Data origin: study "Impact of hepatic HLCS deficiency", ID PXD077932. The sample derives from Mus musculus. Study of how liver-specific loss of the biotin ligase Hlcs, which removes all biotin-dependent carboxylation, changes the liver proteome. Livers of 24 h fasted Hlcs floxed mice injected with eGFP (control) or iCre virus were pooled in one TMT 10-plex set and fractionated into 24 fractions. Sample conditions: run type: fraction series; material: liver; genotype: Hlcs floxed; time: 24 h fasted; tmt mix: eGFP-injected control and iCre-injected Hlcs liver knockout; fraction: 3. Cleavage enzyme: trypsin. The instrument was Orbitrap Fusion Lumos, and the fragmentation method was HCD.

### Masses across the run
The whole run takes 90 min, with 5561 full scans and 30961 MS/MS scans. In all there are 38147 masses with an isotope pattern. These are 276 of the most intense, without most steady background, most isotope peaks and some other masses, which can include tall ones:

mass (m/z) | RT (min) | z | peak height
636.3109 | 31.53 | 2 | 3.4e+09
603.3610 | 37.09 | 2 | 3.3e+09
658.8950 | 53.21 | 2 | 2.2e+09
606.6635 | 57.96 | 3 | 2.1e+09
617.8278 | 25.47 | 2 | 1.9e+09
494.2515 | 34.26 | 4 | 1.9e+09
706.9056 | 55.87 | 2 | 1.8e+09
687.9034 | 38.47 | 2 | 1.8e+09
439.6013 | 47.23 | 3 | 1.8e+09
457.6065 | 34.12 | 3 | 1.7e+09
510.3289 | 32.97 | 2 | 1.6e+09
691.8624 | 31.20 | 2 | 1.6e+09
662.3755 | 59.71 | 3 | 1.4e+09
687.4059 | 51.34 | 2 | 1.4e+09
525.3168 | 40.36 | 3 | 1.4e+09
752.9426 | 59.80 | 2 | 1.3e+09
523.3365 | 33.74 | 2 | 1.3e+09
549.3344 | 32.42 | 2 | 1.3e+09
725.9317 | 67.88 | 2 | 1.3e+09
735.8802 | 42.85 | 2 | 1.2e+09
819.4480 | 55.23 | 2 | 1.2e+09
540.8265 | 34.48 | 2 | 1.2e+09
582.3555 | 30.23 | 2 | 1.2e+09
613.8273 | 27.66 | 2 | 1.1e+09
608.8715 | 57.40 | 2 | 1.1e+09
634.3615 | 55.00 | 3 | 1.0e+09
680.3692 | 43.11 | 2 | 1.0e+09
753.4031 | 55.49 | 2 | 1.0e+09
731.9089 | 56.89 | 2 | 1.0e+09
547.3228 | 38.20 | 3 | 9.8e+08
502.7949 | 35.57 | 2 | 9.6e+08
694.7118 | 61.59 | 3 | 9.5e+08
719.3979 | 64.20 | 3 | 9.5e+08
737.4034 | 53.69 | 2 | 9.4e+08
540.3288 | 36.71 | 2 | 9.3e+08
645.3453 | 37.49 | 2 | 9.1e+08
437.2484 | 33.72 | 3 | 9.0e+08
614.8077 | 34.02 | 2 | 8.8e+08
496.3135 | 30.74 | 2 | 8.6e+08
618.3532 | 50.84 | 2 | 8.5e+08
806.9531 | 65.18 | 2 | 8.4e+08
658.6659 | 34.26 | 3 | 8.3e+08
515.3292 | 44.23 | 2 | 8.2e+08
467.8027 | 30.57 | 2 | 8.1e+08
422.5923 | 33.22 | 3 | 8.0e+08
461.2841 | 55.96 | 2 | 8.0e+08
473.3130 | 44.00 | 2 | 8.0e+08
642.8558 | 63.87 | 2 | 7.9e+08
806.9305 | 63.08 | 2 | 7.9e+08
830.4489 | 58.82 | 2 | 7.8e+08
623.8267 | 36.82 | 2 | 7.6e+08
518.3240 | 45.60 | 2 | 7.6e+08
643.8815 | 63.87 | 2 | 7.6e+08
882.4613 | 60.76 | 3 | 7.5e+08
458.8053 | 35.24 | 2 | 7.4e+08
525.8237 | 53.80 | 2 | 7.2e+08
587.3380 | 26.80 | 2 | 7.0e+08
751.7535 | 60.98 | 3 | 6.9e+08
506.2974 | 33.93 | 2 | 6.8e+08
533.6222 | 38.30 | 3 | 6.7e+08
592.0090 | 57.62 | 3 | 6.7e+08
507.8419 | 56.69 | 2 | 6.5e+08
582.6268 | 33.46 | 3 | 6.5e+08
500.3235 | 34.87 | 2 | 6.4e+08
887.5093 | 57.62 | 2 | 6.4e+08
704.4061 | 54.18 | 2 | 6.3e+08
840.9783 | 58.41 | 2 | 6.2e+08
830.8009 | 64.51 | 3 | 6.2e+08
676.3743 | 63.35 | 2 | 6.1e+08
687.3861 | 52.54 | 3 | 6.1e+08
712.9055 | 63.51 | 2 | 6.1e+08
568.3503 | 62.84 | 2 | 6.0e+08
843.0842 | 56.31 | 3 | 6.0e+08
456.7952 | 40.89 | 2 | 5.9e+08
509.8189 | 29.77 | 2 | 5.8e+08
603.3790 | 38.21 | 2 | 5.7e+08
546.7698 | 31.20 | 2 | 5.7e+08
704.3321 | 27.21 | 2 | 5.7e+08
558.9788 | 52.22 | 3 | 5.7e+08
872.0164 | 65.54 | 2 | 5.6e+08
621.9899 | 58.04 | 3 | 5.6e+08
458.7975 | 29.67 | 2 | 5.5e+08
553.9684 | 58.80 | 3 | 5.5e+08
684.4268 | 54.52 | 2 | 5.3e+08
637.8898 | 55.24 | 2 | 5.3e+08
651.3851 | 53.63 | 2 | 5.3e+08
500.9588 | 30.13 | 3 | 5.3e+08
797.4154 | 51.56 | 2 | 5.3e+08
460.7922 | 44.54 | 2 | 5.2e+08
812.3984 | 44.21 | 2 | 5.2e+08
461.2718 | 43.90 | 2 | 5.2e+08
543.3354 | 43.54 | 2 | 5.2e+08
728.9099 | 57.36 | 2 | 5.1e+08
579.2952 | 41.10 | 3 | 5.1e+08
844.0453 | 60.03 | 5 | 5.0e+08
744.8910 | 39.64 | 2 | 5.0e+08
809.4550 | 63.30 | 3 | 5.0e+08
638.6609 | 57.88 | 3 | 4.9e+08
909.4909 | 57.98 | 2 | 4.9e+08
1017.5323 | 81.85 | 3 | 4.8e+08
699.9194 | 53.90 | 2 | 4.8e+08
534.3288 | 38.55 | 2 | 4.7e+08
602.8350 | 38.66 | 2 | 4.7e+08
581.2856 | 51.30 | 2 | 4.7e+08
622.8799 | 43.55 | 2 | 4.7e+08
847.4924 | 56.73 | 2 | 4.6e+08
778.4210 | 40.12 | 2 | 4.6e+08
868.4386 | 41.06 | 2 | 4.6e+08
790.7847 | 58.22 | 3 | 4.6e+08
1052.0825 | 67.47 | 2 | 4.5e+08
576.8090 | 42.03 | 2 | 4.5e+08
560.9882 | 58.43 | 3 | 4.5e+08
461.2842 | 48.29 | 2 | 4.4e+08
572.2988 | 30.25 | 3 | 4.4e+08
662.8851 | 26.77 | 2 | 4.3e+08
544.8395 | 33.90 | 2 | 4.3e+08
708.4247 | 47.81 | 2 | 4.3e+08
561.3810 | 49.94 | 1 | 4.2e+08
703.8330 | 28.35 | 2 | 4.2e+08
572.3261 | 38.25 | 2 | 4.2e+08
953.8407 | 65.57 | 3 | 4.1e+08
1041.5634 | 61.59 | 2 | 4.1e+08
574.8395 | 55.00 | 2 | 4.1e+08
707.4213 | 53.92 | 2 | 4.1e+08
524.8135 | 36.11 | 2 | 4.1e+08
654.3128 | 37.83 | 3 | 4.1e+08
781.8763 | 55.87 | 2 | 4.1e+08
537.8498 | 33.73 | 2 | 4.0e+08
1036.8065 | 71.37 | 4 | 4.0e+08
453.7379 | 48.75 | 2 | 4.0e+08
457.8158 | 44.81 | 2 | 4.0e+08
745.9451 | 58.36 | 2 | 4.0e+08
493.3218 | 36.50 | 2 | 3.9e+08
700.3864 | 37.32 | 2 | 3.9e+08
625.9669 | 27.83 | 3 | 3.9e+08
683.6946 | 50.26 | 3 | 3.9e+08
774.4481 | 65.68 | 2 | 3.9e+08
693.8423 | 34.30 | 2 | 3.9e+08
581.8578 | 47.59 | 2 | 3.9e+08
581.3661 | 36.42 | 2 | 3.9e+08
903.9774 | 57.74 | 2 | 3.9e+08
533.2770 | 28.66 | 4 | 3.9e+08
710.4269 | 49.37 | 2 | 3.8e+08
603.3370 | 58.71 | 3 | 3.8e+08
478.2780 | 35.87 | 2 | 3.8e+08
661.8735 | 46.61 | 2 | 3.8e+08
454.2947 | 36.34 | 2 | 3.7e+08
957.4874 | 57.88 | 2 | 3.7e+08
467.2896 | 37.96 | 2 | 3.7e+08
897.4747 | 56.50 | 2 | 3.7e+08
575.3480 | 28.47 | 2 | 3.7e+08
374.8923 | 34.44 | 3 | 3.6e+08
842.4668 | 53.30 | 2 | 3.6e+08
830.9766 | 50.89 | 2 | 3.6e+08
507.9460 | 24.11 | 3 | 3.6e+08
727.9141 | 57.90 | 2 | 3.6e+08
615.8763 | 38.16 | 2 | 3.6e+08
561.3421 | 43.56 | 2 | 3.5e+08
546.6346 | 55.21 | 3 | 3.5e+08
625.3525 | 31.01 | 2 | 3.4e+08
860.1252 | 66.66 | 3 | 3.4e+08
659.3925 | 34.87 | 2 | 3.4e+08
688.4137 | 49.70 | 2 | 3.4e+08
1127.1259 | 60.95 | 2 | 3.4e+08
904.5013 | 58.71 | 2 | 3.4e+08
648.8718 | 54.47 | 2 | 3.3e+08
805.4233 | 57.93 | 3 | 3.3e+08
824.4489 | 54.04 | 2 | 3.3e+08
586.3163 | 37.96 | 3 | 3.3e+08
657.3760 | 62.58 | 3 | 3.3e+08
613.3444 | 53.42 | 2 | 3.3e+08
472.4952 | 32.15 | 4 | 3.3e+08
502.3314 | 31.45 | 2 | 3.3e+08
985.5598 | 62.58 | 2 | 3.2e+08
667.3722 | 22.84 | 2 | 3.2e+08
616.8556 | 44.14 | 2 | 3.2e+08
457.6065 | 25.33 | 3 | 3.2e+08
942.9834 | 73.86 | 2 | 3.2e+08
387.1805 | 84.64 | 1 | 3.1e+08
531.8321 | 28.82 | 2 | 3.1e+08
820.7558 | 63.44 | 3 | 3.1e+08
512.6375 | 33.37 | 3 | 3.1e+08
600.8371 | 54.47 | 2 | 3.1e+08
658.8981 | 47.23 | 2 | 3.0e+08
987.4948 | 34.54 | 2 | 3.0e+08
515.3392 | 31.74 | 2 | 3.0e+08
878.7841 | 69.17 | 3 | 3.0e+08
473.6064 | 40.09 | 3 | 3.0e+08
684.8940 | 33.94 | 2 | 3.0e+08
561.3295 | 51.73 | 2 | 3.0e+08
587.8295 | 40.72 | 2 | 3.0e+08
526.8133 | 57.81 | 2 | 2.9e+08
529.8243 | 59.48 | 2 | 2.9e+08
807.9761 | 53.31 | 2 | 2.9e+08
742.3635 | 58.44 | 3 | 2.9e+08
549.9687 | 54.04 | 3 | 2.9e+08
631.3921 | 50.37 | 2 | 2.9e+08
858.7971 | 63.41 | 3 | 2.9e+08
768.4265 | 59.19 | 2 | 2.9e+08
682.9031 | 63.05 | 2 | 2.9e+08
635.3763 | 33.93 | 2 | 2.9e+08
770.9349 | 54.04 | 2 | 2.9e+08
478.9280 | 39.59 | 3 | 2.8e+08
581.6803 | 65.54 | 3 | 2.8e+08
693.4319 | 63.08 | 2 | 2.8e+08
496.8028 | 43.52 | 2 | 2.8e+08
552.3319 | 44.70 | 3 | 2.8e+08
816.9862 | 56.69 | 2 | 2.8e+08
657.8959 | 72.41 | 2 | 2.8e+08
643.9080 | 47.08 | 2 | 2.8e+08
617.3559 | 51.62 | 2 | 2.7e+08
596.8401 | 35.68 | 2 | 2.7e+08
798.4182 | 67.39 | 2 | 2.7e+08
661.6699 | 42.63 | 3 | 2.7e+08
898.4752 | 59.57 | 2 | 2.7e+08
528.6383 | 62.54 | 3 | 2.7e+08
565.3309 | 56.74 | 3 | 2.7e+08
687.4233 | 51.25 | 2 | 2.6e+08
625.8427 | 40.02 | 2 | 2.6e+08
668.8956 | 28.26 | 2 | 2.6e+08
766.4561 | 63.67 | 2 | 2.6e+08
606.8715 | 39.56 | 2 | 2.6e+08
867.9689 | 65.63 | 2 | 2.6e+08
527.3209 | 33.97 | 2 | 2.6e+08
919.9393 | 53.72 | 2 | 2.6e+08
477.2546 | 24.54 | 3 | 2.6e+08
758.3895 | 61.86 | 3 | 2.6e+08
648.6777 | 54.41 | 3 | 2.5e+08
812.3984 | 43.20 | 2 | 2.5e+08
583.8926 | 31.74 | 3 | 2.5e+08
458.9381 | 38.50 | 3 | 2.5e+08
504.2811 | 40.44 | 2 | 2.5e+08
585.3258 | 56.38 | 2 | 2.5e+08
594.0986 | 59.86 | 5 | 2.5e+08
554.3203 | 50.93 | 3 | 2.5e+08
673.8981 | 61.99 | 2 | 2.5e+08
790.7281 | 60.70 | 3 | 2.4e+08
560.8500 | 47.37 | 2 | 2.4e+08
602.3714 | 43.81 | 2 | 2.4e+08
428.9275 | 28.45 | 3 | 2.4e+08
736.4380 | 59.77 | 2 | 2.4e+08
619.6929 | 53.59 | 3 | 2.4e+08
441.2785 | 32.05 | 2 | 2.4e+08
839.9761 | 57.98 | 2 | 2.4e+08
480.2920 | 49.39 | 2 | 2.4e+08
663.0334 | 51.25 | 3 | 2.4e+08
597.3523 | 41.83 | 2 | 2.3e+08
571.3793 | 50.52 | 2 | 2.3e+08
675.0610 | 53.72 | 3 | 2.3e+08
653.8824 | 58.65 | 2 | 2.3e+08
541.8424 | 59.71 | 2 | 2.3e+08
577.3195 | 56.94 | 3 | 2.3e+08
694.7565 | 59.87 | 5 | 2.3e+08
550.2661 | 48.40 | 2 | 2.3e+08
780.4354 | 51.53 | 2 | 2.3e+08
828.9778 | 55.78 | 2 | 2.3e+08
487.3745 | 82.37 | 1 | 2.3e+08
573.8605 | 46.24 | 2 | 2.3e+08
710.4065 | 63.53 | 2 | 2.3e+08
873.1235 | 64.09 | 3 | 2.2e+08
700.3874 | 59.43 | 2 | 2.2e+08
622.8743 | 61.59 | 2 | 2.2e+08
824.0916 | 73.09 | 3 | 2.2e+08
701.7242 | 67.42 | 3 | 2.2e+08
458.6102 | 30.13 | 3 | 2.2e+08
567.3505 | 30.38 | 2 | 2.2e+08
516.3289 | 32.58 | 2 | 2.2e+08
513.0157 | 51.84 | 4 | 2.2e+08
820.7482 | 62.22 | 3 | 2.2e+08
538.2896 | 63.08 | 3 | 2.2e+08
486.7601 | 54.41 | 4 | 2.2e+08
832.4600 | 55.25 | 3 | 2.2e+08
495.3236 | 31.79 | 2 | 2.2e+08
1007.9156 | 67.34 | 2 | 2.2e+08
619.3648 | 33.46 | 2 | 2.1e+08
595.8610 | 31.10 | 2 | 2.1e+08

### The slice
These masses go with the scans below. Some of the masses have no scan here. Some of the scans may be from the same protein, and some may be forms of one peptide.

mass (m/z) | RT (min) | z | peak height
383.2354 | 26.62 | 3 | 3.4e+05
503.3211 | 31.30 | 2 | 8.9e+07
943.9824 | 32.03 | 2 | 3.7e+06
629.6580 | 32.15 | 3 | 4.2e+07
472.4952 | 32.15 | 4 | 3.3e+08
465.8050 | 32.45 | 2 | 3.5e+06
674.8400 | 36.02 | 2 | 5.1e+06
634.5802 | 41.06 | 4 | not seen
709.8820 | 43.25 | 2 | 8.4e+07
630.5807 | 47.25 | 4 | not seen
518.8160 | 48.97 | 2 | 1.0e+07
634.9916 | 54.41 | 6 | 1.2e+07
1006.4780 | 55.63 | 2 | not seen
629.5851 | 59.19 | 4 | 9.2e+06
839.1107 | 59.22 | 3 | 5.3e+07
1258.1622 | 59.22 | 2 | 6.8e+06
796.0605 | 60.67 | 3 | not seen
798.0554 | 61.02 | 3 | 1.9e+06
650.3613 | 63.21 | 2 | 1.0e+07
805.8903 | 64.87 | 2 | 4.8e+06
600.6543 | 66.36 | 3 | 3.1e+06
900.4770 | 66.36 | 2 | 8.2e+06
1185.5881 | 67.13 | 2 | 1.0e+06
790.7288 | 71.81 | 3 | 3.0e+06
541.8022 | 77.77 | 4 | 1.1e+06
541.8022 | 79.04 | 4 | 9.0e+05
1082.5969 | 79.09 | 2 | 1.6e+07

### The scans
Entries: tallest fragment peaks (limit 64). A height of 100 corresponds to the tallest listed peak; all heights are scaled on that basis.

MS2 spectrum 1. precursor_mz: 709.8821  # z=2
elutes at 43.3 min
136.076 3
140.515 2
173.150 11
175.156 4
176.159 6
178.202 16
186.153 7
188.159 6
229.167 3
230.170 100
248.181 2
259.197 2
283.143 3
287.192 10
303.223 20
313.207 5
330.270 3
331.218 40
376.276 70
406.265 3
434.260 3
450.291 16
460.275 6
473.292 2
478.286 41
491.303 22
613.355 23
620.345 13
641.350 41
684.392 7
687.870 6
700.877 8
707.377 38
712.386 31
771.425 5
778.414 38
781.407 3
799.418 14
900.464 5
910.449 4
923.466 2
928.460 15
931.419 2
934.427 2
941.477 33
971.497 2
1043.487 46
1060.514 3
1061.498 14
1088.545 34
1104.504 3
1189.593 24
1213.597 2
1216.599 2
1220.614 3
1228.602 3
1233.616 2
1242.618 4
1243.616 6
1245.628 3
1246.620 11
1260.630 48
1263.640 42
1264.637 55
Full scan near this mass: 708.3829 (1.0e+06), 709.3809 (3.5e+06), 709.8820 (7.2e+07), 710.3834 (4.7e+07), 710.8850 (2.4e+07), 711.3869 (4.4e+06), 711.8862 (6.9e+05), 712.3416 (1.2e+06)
Peak annotations:
376.28 y1 +K(+229.16)
491.30 y2 +D
620.35 y3 +E
707.38 y4 +S
778.41 y5 +A
941.48 y6 +Y
1088.55 y7 +F
331.22 b1 +(+229.16)-T
478.29 b2 +F
641.35 b3 +Y
712.39 b4 +A
799.42 b5 +S
928.46 b6 +E
1043.49 b7 +D
473.29 y2-H2O
923.47 y6-H2O
460.28 b2-H2O
781.41 b5-H2O
910.45 b6-H2O
303.22 a1
450.29 a2
613.36 a3
684.39 a4
771.43 a5
900.46 a6
700.88 p-H2O^2+
136.08 Y immonium
230.17 intact tag
Candidates, best first:
  (+229.16)-TFYASEDK(+229.16) 0.99

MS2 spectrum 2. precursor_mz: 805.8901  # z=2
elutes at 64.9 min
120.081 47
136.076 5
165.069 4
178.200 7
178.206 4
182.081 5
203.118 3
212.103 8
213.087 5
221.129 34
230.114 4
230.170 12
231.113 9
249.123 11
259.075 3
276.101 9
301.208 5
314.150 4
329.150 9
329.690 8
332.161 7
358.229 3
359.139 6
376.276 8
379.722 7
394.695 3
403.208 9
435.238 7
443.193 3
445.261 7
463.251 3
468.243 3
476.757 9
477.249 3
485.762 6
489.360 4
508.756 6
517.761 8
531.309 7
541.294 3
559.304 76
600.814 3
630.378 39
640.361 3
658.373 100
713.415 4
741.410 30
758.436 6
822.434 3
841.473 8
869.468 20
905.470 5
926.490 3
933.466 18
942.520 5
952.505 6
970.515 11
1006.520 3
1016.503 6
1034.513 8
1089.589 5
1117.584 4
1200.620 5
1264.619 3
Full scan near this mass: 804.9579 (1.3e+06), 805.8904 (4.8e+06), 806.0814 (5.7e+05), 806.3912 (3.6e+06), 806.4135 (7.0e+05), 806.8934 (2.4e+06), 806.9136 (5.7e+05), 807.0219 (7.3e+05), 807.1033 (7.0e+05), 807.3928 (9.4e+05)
Peak annotations:
182.08 y1 +Y
329.15 y2 +F
301.21 b1 +(+229.16)-A
358.23 b2 +G
445.26 b3 +S
559.30 b4 +N
658.37 b5 +V
933.47 b7 +M(+15.99)Q
1034.51 b8 +T
541.29 b4-H2O
640.36 b5-H2O
741.41 b6-CH4SO
869.47 b7-CH4SO
970.52 b8-CH4SO
1016.50 b8-H2O
1117.58 b9-CH4SO
1264.62 b10-H2O
531.31 a4
630.38 a5
905.47 a7
1006.52 a8
212.10 internal QT-H2O
221.13 internal TF-CO
230.11 internal QT
231.11 internal TF-H2O
249.12 internal TF
276.10 internal M(+15.99)Q
120.08 F immonium
136.08 Y immonium
230.17 intact tag
Candidates, best first:
  (+229.16)-AGSNVM(+15.99)QTFTFY 0.99

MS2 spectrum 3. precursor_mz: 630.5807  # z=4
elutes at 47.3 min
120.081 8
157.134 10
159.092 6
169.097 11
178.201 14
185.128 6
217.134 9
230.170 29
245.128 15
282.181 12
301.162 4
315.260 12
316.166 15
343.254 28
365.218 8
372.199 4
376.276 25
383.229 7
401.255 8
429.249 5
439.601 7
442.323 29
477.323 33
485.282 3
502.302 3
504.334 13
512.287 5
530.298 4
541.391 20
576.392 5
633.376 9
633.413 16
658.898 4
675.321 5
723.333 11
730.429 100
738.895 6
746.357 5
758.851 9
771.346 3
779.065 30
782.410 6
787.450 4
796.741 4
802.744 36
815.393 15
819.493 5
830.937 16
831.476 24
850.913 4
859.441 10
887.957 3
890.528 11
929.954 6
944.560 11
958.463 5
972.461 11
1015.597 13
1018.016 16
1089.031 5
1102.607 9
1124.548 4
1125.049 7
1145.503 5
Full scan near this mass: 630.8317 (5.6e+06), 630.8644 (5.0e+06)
Peak annotations:
376.28 y1 +K(+229.16)
477.32 y2 +T
576.39 y3 +V
633.41 y4 +G
819.49 y5 +W
890.53 y6 +A
1102.61 y8 +PD
738.90 y11^2+ +MSR
782.41 y12^2+ +S
830.94 y13^2+ +P
887.96 y14^2+ +N
1018.02 y16^2+ +PY
779.07 y19^3+ +SGR
802.74 y20^3+ +A
185.13 b2 +IA
485.28 b5 +SGR
859.44 b8 +PYN
815.39 b15^2+
850.91 b16^2+ +A
972.46 b18^2+ +WG
157.13 a2
301.16 internal SGR
372.20 internal ASGR
159.09 W immonium
230.17 intact tag
Candidates, best first:
  IASGRPYNPSMSRPDAWGVTK(+229.16) 0.99

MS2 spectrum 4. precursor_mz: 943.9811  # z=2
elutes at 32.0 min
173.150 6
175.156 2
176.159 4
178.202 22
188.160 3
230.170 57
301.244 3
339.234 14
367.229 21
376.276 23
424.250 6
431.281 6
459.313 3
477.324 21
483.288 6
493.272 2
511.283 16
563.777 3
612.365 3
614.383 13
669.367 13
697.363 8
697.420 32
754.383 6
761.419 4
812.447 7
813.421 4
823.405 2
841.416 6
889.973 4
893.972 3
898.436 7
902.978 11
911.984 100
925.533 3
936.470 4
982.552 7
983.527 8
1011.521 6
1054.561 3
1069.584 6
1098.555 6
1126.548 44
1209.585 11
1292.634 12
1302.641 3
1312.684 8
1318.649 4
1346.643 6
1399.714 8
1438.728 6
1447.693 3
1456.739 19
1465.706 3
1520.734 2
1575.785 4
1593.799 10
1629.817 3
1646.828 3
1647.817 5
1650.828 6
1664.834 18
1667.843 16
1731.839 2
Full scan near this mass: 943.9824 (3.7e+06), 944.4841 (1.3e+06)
Peak annotations:
376.28 y1 +K(+229.16)
477.32 y2 +T
614.38 y3 +H
761.42 y4 +M(+15.99)
1520.73 y12
367.23 b1 +(+229.16)-H
424.25 b2 +G
511.28 b3 +S
697.36 b4 +W
754.38 b5 +G
841.42 b6 +S
898.44 b7 +G
1011.52 b8 +L
1126.55 b9 +D
563.78 b9^2+
459.31 y2-H2O
697.42 y4-CH4SO
812.45 y5-CH4SO
925.53 y6-CH4SO
982.55 y7-CH4SO
1069.58 y8-CH4SO
1312.68 y10-CH4SO
1399.71 y11-CH4SO
1456.74 y12-CH4SO
493.27 b3-H2O
823.41 b6-H2O
1209.59 b10-CH4SO
1346.64 b11-CH4SO
1447.69 b12-CH4SO
339.23 a1
483.29 a3
669.37 a4
813.42 a6
983.53 a8
1098.56 a9
911.98 p-CH4SO^2+
230.17 intact tag
Candidates, best first:
  (+229.16)-HGSWGSGLDM(+15.99)HTK(+229.16) 0.99

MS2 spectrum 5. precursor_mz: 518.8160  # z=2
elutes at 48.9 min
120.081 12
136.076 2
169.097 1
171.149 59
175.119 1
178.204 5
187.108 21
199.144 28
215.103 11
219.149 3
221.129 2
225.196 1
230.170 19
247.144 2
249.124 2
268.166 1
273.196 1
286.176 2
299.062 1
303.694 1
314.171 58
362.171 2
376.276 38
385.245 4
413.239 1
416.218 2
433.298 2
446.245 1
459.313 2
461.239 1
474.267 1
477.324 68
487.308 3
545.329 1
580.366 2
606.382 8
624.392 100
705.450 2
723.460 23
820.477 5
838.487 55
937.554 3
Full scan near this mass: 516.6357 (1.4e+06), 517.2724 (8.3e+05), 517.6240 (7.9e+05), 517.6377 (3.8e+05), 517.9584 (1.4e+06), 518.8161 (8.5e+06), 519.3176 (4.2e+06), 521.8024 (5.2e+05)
Peak annotations:
376.28 y1 +K(+229.16)
477.32 y2 +T
624.39 y3 +F
723.46 y4 +V
838.49 y5 +D
937.55 y6 +V
199.14 b2 +VV
314.17 b3 +D
413.24 b4 +V
459.31 y2-H2O
606.38 y3-H2O
705.45 y4-H2O
820.48 y5-H2O
171.15 a2
286.18 a3
385.25 a4
187.11 internal VD-CO
215.10 internal VD
219.15 internal VF-CO
221.13 internal FT-CO
247.14 internal VF
249.12 internal FT
362.17 internal DVF
461.24 internal VDVF
120.08 F immonium
230.17 intact tag
Candidates, best first:
  VVDVFTK(+229.16) 0.99

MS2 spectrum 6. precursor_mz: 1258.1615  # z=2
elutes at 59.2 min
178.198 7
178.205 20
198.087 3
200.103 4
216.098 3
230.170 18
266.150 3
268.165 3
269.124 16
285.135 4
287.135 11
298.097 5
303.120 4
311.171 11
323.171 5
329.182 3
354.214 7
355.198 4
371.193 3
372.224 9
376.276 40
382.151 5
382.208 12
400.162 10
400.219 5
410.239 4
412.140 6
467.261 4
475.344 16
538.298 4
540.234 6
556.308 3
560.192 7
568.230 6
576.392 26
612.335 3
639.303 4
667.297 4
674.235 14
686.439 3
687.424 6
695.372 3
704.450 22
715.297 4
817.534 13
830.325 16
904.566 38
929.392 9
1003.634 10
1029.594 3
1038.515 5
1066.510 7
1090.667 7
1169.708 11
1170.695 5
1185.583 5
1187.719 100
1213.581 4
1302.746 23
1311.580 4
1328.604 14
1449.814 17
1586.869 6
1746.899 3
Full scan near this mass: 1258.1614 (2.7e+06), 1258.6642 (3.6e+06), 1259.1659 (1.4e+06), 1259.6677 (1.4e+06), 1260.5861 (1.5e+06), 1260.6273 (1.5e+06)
Peak annotations:
376.28 y1 +K(+229.16)
475.34 y2 +V
576.39 y3 +T
704.45 y4 +Q
817.53 y5 +L
904.57 y6 +S
1003.63 y7 +V
1090.67 y8 +S
1187.72 y9 +P
1302.75 y10 +D
1449.81 y11 +F
1586.87 y12 +H
1746.90 y13 +C(+57.02)
200.10 b3 +AGA
287.14 b4 +S
400.22 b5 +I
556.31 b7 +VG
1066.51 b11
1213.58 b12 +F
1328.60 b13 +D
686.44 y4-H2O
687.42 y4-NH3
1169.71 y9-H2O
1170.70 y9-NH3
269.12 b4-H2O
382.21 b5-H2O
538.30 b7-H2O
1311.58 b13-NH3
372.22 a5
1038.52 a11
1185.58 a12
198.09 internal GAS-H2O
216.10 internal GAS
285.14 internal HF
298.10 internal C(+57.02)H
311.17 internal SLQ-H2O
329.18 internal SLQ
371.19 internal PSVS
400.16 internal HFD
412.14 internal NC(+57.02)H
560.19 internal C(+57.02)HFD
612.34 internal PSVSLQ
230.17 intact tag
Candidates, best first:
  AGASIVGVNC(+57.02)HFDPSVSLQTVK(+229.16) 0.99

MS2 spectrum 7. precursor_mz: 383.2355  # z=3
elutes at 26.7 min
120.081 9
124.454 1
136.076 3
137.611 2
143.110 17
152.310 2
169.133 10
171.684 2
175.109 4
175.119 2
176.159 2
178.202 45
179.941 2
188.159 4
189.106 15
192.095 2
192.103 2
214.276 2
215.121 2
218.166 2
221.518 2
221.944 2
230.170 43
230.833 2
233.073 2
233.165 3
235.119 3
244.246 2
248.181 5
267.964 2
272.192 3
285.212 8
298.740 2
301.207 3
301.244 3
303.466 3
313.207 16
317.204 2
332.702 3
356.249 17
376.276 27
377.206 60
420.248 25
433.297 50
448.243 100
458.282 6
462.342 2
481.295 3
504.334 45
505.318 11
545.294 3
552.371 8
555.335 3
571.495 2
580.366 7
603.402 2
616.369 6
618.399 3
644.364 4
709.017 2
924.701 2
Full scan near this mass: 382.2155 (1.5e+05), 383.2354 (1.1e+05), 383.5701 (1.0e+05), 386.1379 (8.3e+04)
Peak annotations:
376.28 y1 +K(+229.16)
433.30 y2 +G
504.33 y3 +A
603.40 y4 +V
377.21 b1 +(+229.16)-M(+15.99)
448.24 b2 +A
545.29 b3 +P
644.36 b4 +V
481.30 b3-CH4SO
580.37 b4-CH4SO
420.25 a2
616.37 a4
230.17 intact tag
Candidates, best first:
  (+229.16)-M(+15.99)APVAGK(+229.16) 0.99

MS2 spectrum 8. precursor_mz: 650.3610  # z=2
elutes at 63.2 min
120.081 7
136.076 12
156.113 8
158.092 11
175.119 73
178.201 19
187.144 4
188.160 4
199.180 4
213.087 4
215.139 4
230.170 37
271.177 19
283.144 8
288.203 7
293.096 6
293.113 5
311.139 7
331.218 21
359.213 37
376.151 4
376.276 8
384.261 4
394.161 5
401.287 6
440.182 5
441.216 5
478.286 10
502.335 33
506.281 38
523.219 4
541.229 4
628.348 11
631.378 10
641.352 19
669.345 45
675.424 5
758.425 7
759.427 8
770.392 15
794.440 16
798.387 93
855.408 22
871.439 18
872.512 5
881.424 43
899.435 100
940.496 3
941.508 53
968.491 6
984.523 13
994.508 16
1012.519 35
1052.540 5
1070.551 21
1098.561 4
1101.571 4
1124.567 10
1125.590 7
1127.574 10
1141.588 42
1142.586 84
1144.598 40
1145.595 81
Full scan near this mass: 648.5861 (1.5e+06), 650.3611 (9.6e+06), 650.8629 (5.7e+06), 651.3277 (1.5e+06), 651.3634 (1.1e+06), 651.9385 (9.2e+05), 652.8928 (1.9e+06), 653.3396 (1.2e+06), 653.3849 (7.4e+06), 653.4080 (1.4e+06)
Peak annotations:
175.12 y1 +R
288.20 y2 +L
401.29 y3 +L
502.34 y4 +T
631.38 y5 +E
794.44 y6 +Y
941.51 y7 +F
359.21 b1 +(+229.16)-E
506.28 b2 +F
669.35 b3 +Y
798.39 b4 +E
899.44 b5 +T
1012.52 b6 +L
158.09 y1-NH3
271.18 y2-NH3
384.26 y3-NH3
881.42 b5-H2O
994.51 b6-H2O
331.22 a1
478.29 a2
770.39 a4
871.44 a5
984.52 a6
641.35 p-H2O^2+
187.14 internal TL-CO
215.14 internal TL
283.14 internal FY-CO
293.11 internal YE
311.14 internal FY
376.15 internal YET-H2O
394.16 internal YET
440.18 internal FYE
541.23 internal FYET
120.08 F immonium
136.08 Y immonium
230.17 intact tag
Candidates, best first:
  (+229.16)-EFYETLLR 0.99

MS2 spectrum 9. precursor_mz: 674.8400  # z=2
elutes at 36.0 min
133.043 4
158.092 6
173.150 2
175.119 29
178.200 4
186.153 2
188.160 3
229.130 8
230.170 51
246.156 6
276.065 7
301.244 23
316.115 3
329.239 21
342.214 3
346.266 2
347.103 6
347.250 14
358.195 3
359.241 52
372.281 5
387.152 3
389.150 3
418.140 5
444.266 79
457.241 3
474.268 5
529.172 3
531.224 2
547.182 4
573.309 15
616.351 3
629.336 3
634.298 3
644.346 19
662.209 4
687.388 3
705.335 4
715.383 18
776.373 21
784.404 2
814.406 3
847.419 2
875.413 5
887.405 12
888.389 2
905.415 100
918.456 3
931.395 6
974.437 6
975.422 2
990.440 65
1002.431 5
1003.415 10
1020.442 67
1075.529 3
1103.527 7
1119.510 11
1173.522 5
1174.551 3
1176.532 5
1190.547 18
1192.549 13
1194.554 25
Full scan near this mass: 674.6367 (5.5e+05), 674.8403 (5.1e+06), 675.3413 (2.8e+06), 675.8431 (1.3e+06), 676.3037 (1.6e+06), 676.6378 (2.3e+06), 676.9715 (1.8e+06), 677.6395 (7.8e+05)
Peak annotations:
175.12 y1 +R
246.16 y2 +A
359.24 y3 +I
474.27 y4 +D
634.30 y5 +C(+57.02)
705.34 y6 +A
776.37 y7 +A
905.42 y8 +E
1020.44 y9 +N(+0.98)
329.24 b1 +(+229.16)-V
444.27 b2 +N(+0.98)
573.31 b3 +E
644.35 b4 +A
715.38 b5 +A
875.41 b6 +C(+57.02)
990.44 b7 +D
1103.53 b8 +I
158.09 y1-NH3
229.13 y2-NH3
342.21 y3-NH3
457.24 y4-NH3
887.41 y8-H2O
888.39 y8-NH3
1002.43 y9-H2O
1003.42 y9-NH3
301.24 a1
616.35 a4
687.39 a5
847.42 a6
1075.53 a8
276.07 internal C(+57.02)D
316.12 internal N(+0.98)EA
347.10 internal AC(+57.02)D
387.15 internal N(+0.98)EAA
389.15 internal C(+57.02)DI
418.14 internal AAC(+57.02)D
133.04 C(cam) immonium
230.17 intact tag
Candidates, best first:
  (+229.16)-VN(+0.98)EAAC(+57.02)DIAR 0.99

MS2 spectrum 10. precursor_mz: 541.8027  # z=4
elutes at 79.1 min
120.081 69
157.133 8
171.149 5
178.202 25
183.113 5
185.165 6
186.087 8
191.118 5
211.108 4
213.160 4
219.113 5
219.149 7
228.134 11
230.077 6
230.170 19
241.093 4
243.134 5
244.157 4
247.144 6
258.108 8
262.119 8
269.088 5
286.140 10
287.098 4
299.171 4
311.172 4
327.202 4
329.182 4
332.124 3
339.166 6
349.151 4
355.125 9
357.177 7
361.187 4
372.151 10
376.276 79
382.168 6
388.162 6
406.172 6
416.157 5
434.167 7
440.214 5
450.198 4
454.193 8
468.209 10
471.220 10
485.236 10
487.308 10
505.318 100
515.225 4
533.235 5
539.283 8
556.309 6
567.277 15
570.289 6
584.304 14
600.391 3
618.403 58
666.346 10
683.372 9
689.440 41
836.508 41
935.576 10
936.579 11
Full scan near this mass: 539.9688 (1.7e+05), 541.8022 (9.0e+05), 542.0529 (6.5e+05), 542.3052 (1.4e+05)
Peak annotations:
376.28 y1 +K(+229.16)
505.32 y2 +E
618.40 y3 +L
689.44 y4 +A
836.51 y5 +F
935.58 y6 +V
228.13 b2 +LN
299.17 b3 +A
485.24 b5 +GE
584.30 b6 +V
683.37 b7 +V
487.31 y2-H2O
244.16 y2-H2O^2+
600.39 y3-H2O
211.11 b2-NH3
339.17 b4-NH3
468.21 b5-NH3
567.28 b6-NH3
666.35 b7-NH3
556.31 a6
185.17 internal VI-CO
186.09 internal NA
191.12 internal FA-CO
213.16 internal VI
219.11 internal FA
219.15 internal FV-CO
230.08 internal GDG
243.13 internal LE
247.14 internal FV
258.11 internal AGE
262.12 internal GGF
286.14 internal GEV
287.10 internal GDGG
357.18 internal AGEV
361.19 internal GGFV
372.15 internal NAGE
120.08 F immonium
230.17 intact tag
936.58 y6 13C
Candidates, best first:
  LNAGEVVIGDGGFVFALEK(+229.16) 0.99

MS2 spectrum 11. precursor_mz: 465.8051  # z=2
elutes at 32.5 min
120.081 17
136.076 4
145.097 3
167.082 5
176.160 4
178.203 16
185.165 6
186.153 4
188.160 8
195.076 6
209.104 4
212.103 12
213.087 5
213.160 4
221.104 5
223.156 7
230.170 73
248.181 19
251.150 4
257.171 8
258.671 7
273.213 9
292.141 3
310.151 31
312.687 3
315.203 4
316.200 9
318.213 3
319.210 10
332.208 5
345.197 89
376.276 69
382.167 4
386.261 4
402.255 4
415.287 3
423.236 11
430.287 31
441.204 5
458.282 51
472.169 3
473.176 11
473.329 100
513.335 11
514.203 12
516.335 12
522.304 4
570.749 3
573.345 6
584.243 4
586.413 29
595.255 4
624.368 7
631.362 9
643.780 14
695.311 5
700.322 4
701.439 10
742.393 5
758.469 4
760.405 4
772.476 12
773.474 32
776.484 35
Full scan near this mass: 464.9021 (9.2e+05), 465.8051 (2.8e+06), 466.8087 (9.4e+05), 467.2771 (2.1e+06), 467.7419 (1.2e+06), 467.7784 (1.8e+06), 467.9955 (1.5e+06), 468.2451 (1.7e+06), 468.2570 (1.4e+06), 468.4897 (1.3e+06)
Peak annotations: no ion series assigned
Candidates, best first: not identified

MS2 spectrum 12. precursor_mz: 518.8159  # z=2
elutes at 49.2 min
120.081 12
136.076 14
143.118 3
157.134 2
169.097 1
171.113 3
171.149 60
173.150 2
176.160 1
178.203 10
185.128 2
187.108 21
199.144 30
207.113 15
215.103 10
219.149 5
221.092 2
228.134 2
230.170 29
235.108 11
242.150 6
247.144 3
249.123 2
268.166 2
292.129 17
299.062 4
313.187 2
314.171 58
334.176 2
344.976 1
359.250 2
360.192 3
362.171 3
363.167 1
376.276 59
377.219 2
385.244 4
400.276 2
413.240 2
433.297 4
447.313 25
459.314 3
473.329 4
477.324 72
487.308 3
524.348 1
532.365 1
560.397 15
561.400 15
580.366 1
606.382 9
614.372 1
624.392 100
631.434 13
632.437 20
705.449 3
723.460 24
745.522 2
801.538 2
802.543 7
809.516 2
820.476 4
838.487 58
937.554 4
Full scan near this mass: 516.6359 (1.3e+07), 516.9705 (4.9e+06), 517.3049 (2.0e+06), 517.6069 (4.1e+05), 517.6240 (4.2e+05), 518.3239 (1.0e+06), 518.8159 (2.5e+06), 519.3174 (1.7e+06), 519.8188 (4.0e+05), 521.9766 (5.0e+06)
The same precursor as scan 5 and at about the same time. The peaks in common include scan 5's b3, b4, y1, y2, y3, y4, y5 and y6.
Peak annotations:
376.28 y1 +K(+229.16)
477.32 y2 +T
624.39 y3 +F
723.46 y4 +V
838.49 y5 +D
937.55 y6 +V
199.14 b2 +VV
314.17 b3 +D
413.24 b4 +V
359.25 y1-NH3
459.31 y2-H2O
606.38 y3-H2O
705.45 y4-H2O
820.48 y5-H2O
171.15 a2
385.24 a4
187.11 internal VD-CO
215.10 internal VD
219.15 internal VF-CO
247.14 internal VF
249.12 internal FT
362.17 internal DVF
120.08 F immonium
230.17 intact tag
Candidates, best first:
  VVDVFTK(+229.16) 0.99

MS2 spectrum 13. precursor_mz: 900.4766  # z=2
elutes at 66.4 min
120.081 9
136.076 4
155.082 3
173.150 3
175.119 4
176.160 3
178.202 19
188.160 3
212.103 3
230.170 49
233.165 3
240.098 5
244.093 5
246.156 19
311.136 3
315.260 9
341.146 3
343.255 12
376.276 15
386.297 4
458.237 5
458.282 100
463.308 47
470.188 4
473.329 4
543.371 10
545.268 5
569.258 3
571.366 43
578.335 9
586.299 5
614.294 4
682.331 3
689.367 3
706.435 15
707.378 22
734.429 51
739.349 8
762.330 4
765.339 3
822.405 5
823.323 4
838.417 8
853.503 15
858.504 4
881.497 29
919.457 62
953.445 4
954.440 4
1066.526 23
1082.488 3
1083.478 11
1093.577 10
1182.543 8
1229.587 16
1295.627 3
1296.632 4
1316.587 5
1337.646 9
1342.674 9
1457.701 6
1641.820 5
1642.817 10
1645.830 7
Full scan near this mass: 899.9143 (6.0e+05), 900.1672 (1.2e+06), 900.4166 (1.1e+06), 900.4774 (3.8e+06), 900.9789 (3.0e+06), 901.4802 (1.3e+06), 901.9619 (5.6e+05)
Peak annotations:
376.28 y1 +K(+229.16)
463.31 y2 +S
578.34 y3 +D
707.38 y4 +E
822.41 y5 +D
919.46 y6 +P
1066.53 y7 +F
1229.59 y8 +Y
1342.67 y9 +I
1457.70 y10 +D
343.26 b1 +(+229.16)-L
458.28 b2 +D
571.37 b3 +I
734.43 b4 +Y
881.50 b5 +F
1093.58 b7 +PD
1337.65 b9 +ED
689.37 y4-H2O
315.26 a1
543.37 a3
706.44 a4
853.50 a5
120.08 F immonium
136.08 Y immonium
230.17 intact tag
Candidates, best first:
  (+229.16)-LDIYFPDEDSK(+229.16) 0.99

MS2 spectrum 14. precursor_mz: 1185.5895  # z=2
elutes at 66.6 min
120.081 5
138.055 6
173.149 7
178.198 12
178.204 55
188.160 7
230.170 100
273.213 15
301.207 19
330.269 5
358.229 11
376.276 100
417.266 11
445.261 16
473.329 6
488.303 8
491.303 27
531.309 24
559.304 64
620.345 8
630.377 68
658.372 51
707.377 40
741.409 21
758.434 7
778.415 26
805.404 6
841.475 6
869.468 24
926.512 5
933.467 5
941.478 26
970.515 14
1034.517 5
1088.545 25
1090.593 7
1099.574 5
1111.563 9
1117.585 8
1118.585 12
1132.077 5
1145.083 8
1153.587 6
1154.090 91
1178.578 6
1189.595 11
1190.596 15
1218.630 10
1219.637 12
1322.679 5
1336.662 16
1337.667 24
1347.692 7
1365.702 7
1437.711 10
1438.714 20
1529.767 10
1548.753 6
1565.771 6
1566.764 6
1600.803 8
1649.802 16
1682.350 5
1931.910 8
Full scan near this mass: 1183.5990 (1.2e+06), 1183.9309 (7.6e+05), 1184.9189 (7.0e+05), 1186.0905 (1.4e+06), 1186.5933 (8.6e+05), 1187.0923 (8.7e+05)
Against scan 2, this peptide measures about 759.40 Da heavier. The peaks in common include scan 2's b1, b2, b3, b4, b5, b7 and b8. Moved by the same mass: that scan's y1 to 941.48 (y6 here), y2 to 1088.55 (y7 here).
Peak annotations:
376.28 y1 +K(+229.16)
491.30 y2 +D
620.35 y3 +E
707.38 y4 +S
778.42 y5 +A
941.48 y6 +Y
1088.55 y7 +F
1189.60 y8 +T
1336.66 y9 +F
1437.71 y10 +T
1565.77 y11 +Q
301.21 b1 +(+229.16)-A
358.23 b2 +G
445.26 b3 +S
559.30 b4 +N
658.37 b5 +V
805.40 b6 +M(+15.99)
933.47 b7 +Q
1034.52 b8 +T
1548.75 y11-NH3
741.41 b6-CH4SO
869.47 b7-CH4SO
970.52 b8-CH4SO
1117.59 b9-CH4SO
1218.63 b10-CH4SO
1365.70 b11-CH4SO
273.21 a1
417.27 a3
531.31 a4
630.38 a5
1153.59 p-CH4SO^2+
120.08 F immonium
230.17 intact tag
1190.60 y8 13C
1219.64 b10-CH4SO 13C
1337.67 y9 13C
1566.76 y11 13C
Candidates, best first:
  (+229.16)-AGSNVM(+15.99)QTFTFYASEDK(+229.16) 0.99

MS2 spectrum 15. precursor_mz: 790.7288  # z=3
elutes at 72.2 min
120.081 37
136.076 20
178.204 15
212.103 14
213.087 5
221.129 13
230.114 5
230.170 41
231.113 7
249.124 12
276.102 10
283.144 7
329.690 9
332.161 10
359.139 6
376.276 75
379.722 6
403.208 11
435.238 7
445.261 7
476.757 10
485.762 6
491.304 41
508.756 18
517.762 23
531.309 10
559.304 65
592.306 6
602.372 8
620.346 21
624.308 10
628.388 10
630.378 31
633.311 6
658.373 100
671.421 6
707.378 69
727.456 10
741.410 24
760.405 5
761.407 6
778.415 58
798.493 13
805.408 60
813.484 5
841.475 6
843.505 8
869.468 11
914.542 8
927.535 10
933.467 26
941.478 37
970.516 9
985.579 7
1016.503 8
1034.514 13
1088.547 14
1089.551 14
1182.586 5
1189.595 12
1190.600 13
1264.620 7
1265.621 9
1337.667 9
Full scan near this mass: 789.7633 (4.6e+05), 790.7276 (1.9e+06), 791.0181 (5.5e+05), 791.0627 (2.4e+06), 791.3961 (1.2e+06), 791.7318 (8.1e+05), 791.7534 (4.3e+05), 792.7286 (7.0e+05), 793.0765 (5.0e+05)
Same neutral mass as scan 14, in a different charge state, but 6 min later. The peaks in common include scan 14's y1, y2, y3, y4, y5, y6, y7 and y8.
Peak annotations:
376.28 y1 +K(+229.16)
491.30 y2 +D
620.35 y3 +E
707.38 y4 +S
778.42 y5 +A
941.48 y6 +Y
1088.55 y7 +F
1189.60 y8 +T
445.26 b3 +(+229.16)-AGS
559.30 b4 +N
658.37 b5 +V
805.41 b6 +M(+15.99)
933.47 b7 +Q
1034.51 b8 +T
760.41 y5-H2O
741.41 b6-CH4SO
869.47 b7-CH4SO
970.52 b8-CH4SO
1016.50 b8-H2O
1264.62 b10-H2O
531.31 a4
630.38 a5
212.10 internal QT-H2O
221.13 internal TF-CO
230.11 internal QT
231.11 internal TF-H2O
249.12 internal TF
276.10 internal M(+15.99)Q
120.08 F immonium
136.08 Y immonium
230.17 intact tag
1089.55 y7 13C
1190.60 y8 13C
1265.62 b10-H2O 13C
Candidates, best first:
  (+229.16)-AGSNVM(+15.99)QTFTFYASEDK(+229.16) 0.99

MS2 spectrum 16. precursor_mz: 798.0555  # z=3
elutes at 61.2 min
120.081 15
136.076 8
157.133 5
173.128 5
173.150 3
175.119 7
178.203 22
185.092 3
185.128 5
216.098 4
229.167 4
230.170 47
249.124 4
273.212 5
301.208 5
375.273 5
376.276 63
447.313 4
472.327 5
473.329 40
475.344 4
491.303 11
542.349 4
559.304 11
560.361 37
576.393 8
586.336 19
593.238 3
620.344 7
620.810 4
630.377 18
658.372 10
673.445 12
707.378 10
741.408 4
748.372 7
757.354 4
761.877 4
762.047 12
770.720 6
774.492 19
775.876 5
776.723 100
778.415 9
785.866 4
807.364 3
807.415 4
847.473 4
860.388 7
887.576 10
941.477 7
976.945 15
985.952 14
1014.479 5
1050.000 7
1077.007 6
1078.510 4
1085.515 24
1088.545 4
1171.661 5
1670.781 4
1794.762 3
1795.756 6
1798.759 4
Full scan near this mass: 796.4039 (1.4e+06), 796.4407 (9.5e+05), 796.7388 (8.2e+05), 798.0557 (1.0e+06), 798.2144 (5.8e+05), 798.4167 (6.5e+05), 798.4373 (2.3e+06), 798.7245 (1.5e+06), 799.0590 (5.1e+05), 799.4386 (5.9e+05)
Peak annotations: no ion series assigned
Candidates, best first: no confident match

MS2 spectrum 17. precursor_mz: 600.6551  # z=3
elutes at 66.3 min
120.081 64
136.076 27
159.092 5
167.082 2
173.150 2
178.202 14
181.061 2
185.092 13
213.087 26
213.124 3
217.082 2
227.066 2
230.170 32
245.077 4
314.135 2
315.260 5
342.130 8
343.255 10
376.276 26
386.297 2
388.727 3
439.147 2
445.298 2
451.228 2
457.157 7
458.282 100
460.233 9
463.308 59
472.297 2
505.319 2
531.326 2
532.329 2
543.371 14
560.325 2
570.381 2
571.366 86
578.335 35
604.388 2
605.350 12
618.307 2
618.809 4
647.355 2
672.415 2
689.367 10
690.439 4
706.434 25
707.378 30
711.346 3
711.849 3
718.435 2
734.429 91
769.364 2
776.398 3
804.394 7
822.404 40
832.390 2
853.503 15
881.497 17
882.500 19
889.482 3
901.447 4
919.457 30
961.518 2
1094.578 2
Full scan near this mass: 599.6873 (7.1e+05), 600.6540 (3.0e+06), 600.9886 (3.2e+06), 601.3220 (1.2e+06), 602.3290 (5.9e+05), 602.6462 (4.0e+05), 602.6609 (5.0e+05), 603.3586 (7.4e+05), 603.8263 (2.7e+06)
Same neutral mass as scan 13, at another charge and at about the same time. Recurring here: scan 13's b4, b5, y1, y2, y3, y4, y5 and y6.
Peak annotations:
376.28 y1 +K(+229.16)
463.31 y2 +S
578.34 y3 +D
707.38 y4 +E
822.40 y5 +D
919.46 y6 +P
460.23 y6^2+
343.26 b1 +(+229.16)-L
458.28 b2 +D
571.37 b3 +I
734.43 b4 +Y
881.50 b5 +F
445.30 y2-H2O
560.33 y3-H2O
689.37 y4-H2O
804.39 y5-H2O
901.45 y6-H2O
451.23 y6-H2O^2+
315.26 a1
543.37 a3
706.43 a4
853.50 a5
185.09 internal PD-CO
213.09 internal PD
217.08 internal DE-CO
227.07 internal DE-H2O
245.08 internal DE
342.13 internal PDE
457.16 internal PDED
120.08 F immonium
136.08 Y immonium
230.17 intact tag
Candidates, best first:
  (+229.16)-LDIYFPDEDSK(+229.16) 0.99

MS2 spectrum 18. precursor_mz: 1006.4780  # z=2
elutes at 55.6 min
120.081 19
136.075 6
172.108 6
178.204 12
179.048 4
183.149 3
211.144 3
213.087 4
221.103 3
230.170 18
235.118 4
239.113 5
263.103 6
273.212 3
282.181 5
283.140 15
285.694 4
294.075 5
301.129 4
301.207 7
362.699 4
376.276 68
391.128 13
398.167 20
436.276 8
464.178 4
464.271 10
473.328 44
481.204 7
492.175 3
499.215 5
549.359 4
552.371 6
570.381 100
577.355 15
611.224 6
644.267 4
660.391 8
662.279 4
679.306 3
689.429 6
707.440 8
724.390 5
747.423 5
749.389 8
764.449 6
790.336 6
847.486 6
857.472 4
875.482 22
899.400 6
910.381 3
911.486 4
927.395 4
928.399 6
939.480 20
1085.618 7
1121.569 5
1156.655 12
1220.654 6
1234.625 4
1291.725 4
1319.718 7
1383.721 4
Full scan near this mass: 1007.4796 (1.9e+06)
Peak annotations:
179.05 y1 +C(+57.02)
294.08 y2 +D
391.13 y3 +P
492.18 y4 +T
301.21 b1 +(+229.16)-A
464.27 b2 +Y
577.36 b3 +L
724.39 b4 +M(+15.99)
939.48 b6 +SQ
1220.65 b9 +PLA
1383.72 b10 +Y
611.22 y5-H2O
660.39 b4-CH4SO
747.42 b5-CH4SO
875.48 b6-CH4SO
1085.62 b8-CH4SO
1156.66 b9-CH4SO
1319.72 b10-CH4SO
273.21 a1
436.28 a2
549.36 a3
911.49 a6
136.08 Y immonium
230.17 intact tag
Candidates, best first:
  (+229.16)-AYLM(+15.99)SQPLAYHTPDC(+57.02) 0.99

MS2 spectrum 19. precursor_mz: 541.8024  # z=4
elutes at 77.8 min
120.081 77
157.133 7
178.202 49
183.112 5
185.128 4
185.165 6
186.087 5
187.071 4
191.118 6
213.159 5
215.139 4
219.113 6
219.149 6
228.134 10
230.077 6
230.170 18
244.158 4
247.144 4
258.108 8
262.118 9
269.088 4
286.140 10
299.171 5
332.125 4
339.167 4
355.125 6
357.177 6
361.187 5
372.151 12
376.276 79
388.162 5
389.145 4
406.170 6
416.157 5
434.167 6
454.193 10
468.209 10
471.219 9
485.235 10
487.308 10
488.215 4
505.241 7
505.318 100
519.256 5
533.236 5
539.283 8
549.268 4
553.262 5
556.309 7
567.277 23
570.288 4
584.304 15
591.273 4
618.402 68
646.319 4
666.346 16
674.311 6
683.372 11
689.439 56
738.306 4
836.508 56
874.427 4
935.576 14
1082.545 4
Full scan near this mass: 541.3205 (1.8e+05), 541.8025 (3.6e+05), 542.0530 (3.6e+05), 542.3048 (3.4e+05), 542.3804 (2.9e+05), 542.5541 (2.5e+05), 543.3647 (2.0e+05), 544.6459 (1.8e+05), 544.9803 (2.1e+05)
The same precursor as scan 10. Recurring here: scan 10's b6, b7, y1, y2, y3, y4, y5 and y6.
Peak annotations:
376.28 y1 +K(+229.16)
505.32 y2 +E
618.40 y3 +L
689.44 y4 +A
836.51 y5 +F
935.58 y6 +V
228.13 b2 +LN
299.17 b3 +A
485.24 b5 +GE
584.30 b6 +V
683.37 b7 +V
1082.55 b12
487.31 y2-H2O
244.16 y2-H2O^2+
339.17 b4-NH3
468.21 b5-NH3
567.28 b6-NH3
666.35 b7-NH3
556.31 a6
157.13 internal AL-CO
185.13 internal AL
185.17 internal VI-CO
186.09 internal NA
187.07 internal GE
191.12 internal FA-CO
213.16 internal VI
219.11 internal FA
219.15 internal FV-CO
230.08 internal GDG
247.14 internal FV
258.11 internal AGE
262.12 internal GGF
286.14 internal GEV
357.18 internal AGEV
361.19 internal GGFV
372.15 internal NAGE
120.08 F immonium
230.17 intact tag
Candidates, best first:
  LNAGEVVIGDGGFVFALEK(+229.16) 0.99

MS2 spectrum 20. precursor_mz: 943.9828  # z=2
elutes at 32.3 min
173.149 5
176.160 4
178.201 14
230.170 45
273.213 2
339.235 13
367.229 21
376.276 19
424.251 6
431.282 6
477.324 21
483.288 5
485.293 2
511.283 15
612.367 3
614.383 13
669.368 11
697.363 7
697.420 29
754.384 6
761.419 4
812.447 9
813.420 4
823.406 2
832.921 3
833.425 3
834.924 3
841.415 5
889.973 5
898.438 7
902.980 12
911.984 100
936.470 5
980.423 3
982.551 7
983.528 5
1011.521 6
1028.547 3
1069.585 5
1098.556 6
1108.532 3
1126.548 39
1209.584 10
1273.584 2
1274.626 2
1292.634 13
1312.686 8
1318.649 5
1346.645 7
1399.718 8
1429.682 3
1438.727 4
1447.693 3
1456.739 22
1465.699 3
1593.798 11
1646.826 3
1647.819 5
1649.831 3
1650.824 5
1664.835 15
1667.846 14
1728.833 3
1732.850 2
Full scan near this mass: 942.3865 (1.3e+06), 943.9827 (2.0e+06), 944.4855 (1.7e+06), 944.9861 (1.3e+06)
Same precursor as scan 4 and at about the same time. The peaks in common include scan 4's b6, b7, b8, b9, y1, y2, y3 and y4.
Peak annotations:
376.28 y1 +K(+229.16)
477.32 y2 +T
614.38 y3 +H
761.42 y4 +M(+15.99)
367.23 b1 +(+229.16)-H
424.25 b2 +G
511.28 b3 +S
697.36 b4 +W
754.38 b5 +G
841.42 b6 +S
898.44 b7 +G
1011.52 b8 +L
1126.55 b9 +D
1273.58 b10 +M(+15.99)
697.42 y4-CH4SO
812.45 y5-CH4SO
982.55 y7-CH4SO
1028.55 y7-H2O
1069.59 y8-CH4SO
1312.69 y10-CH4SO
1399.72 y11-CH4SO
1456.74 y12-CH4SO
823.41 b6-H2O
1108.53 b9-H2O
1209.58 b10-CH4SO
1346.65 b11-CH4SO
1447.69 b12-CH4SO
339.24 a1
483.29 a3
669.37 a4
813.42 a6
983.53 a8
1098.56 a9
911.98 p-CH4SO^2+
230.17 intact tag
Candidates, best first:
  (+229.16)-HGSWGSGLDM(+15.99)HTK(+229.16) 0.99

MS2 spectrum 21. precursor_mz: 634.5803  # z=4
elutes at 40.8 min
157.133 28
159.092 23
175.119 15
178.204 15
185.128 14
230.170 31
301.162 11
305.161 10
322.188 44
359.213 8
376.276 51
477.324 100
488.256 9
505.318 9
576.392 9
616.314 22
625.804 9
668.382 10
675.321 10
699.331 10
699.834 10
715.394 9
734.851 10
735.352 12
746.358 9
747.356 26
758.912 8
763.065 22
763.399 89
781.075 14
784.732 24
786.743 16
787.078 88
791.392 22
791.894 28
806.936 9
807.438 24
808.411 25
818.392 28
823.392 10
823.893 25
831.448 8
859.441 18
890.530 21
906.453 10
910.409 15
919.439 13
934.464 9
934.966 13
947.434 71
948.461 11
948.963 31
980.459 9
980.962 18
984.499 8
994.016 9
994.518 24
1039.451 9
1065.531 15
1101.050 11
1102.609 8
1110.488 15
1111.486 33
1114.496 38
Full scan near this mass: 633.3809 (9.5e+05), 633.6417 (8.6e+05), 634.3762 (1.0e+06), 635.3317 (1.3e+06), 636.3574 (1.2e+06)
Relative to scan 3, this peptide measures about 16.00 Da heavier. The peaks in common include scan 3's b2, b8, y1, y2, y3, y6 and y8. Shifted by that mass, divided by the ion's charge: that scan's b15^2+ to 823.39, b18^2+ to 980.46.
Peak annotations:
376.28 y1 +K(+229.16)
477.32 y2 +T
576.39 y3 +V
890.53 y6 +AWG
1102.61 y8 +PD
185.13 b2 +IA
859.44 b8
823.39 b15^2+
980.46 b18^2+ +AWG
157.13 a2
831.45 a8
301.16 internal SGR
159.09 W immonium
230.17 intact tag
980.96 b18^2+ 13C
Candidates, best first:
  IASGRPYNPSM(+15.99)SRPDAWGVTK(+229.16) 0.85
  other 0.15

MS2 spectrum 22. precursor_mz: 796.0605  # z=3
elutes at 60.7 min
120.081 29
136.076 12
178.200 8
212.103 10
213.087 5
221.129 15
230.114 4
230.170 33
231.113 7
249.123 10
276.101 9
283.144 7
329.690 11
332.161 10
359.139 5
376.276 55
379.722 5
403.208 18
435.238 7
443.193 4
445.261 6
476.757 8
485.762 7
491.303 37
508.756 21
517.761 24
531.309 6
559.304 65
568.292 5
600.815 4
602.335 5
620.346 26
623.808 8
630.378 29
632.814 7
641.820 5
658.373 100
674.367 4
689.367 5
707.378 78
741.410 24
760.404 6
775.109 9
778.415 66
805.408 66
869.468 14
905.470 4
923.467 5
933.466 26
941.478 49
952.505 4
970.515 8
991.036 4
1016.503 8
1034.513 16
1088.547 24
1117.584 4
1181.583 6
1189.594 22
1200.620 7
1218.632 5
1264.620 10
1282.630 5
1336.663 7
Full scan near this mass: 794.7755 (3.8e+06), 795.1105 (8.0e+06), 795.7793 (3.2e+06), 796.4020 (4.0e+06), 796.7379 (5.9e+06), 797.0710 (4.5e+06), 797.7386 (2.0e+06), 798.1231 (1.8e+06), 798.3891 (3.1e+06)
Compared with scan 15, this peptide measures about 16.00 Da heavier. Shared peaks include that scan's y1, y2, y3, y4, y5, y6, y7 and y8.
Peak annotations:
376.28 y1 +K(+229.16)
491.30 y2 +D
620.35 y3 +E
707.38 y4 +S
778.42 y5 +A
941.48 y6 +Y
1088.55 y7 +F
1189.59 y8 +T
1336.66 y9 +F
445.26 b3 +(+229.16)-AGS
559.30 b4 +N
658.37 b5 +V
602.34 y3-H2O
689.37 y4-H2O
760.40 y5-H2O
923.47 y6-H2O
531.31 a4
630.38 a5
212.10 internal QT-H2O
221.13 internal TF-CO
230.11 internal QT
231.11 internal TF-H2O
249.12 internal TF
120.08 F immonium
136.08 Y immonium
230.17 intact tag
Candidates, best first:
  (+229.16)-AGSNVM(+31.99)QTFTFYASEDK(+229.16) 0.90

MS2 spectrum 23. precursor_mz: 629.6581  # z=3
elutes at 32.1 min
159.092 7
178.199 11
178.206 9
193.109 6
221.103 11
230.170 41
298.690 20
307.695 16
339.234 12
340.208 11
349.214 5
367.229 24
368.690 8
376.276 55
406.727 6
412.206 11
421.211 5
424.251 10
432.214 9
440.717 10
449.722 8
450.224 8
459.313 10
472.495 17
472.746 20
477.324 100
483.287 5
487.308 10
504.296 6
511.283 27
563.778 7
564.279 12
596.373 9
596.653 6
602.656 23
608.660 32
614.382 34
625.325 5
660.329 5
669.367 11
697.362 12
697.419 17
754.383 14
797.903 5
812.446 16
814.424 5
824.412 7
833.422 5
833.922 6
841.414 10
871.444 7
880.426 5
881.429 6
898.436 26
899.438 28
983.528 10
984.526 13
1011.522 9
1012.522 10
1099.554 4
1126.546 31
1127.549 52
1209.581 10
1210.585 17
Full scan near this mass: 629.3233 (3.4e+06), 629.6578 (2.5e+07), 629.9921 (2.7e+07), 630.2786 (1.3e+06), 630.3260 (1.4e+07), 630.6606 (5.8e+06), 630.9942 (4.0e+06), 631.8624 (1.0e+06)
Same neutral mass as scan 20, at another charge and at about the same time. Shared peaks include scan 20's b5, b6, b7, b8, b9, y1, y2 and y3.
Peak annotations:
376.28 y1 +K(+229.16)
477.32 y2 +T
614.38 y3 +H
307.70 y3^2+
367.23 b1 +(+229.16)-H
424.25 b2 +G
511.28 b3 +S
697.36 b4 +W
754.38 b5 +G
841.41 b6 +S
421.21 b6^2+
898.44 b7 +G
449.72 b7^2+
1011.52 b8 +L
1126.55 b9 +D
563.78 b9^2+
459.31 y2-H2O
596.37 y3-H2O
298.69 y3-H2O^2+
697.42 y4-CH4SO
812.45 y5-CH4SO
368.69 b5-H2O^2+
412.21 b6-H2O^2+
880.43 b7-H2O
440.72 b7-H2O^2+
1209.58 b10-CH4SO
339.23 a1
483.29 a3
669.37 a4
983.53 a8
159.09 W immonium
230.17 intact tag
450.22 b7^2+ 13C
899.44 b7 13C
1012.52 b8 13C
Candidates, best first:
  (+229.16)-HGSWGSGLDM(+15.99)HTK(+229.16) 0.99

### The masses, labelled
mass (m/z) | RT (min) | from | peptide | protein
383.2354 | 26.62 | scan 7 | (+229.16)-M(+15.99)APVAGK(+229.16) | Bhmt
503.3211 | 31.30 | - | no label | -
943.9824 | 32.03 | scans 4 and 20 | (+229.16)-HGSWGSGLDM(+15.99)HTK(+229.16) | Bhmt
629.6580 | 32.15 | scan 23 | (+229.16)-HGSWGSGLDM(+15.99)HTK(+229.16) | Bhmt
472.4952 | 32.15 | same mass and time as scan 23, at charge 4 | (+229.16)-HGSWGSGLDM(+15.99)HTK(+229.16) | Bhmt
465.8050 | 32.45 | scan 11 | no label | -
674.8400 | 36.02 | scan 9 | (+229.16)-VN(+0.98)EAAC(+57.02)DIAR | Bhmt
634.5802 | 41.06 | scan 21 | IASGRPYNPSM(+15.99)SRPDAWGVTK(+229.16) | Bhmt
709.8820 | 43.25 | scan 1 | (+229.16)-TFYASEDK(+229.16) | Bhmt
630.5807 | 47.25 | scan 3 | IASGRPYNPSMSRPDAWGVTK(+229.16) | Bhmt
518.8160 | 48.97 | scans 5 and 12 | VVDVFTK(+229.16) | Nat8f1
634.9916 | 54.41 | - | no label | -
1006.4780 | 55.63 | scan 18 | (+229.16)-AYLM(+15.99)SQPLAYHTPDC(+57.02) | Bhmt
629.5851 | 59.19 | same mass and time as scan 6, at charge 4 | AGASIVGVNC(+57.02)HFDPSVSLQTVK(+229.16) | Bhmt
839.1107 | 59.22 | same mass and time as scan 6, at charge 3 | AGASIVGVNC(+57.02)HFDPSVSLQTVK(+229.16) | Bhmt
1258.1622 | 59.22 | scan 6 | AGASIVGVNC(+57.02)HFDPSVSLQTVK(+229.16) | Bhmt
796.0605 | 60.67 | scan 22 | (+229.16)-AGSNVM(+31.99)QTFTFYASEDK(+229.16) | Bhmt
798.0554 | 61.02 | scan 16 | no label | -
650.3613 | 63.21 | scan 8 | (+229.16)-EFYETLLR | Afmid
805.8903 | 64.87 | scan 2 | (+229.16)-AGSNVM(+15.99)QTFTFY | Bhmt
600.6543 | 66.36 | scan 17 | (+229.16)-LDIYFPDEDSK(+229.16) | Afmid
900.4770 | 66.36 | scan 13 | (+229.16)-LDIYFPDEDSK(+229.16) | Afmid
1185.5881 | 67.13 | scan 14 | (+229.16)-AGSNVM(+15.99)QTFTFYASEDK(+229.16) | Bhmt
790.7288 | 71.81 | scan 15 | (+229.16)-AGSNVM(+15.99)QTFTFYASEDK(+229.16) | Bhmt
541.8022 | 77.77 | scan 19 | LNAGEVVIGDGGFVFALEK(+229.16) | Bhmt
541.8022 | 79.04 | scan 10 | LNAGEVVIGDGGFVFALEK(+229.16) | Bhmt
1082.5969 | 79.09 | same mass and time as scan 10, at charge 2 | LNAGEVVIGDGGFVFALEK(+229.16) | Bhmt

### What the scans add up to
- Scans 1, 2, 3, 4, 6, 7, 9, 10, 14, 15, 18, 19, 20, 21, 22 and 23: 10 peptides of Betaine--homocysteine S-methyltransferase 1 (Bhmt, O35490). These scans cover residues 1-7, 17-35, 66-82, 99-108, 208-229, 242-256, 328-340 and 357-377 of its 407 residues.
- Scans 8, 13 and 17: 2 peptides of Kynurenine formamidase (Afmid, Q8K4H1). These scans cover residues 74-84 and 257-264 of its 305 residues.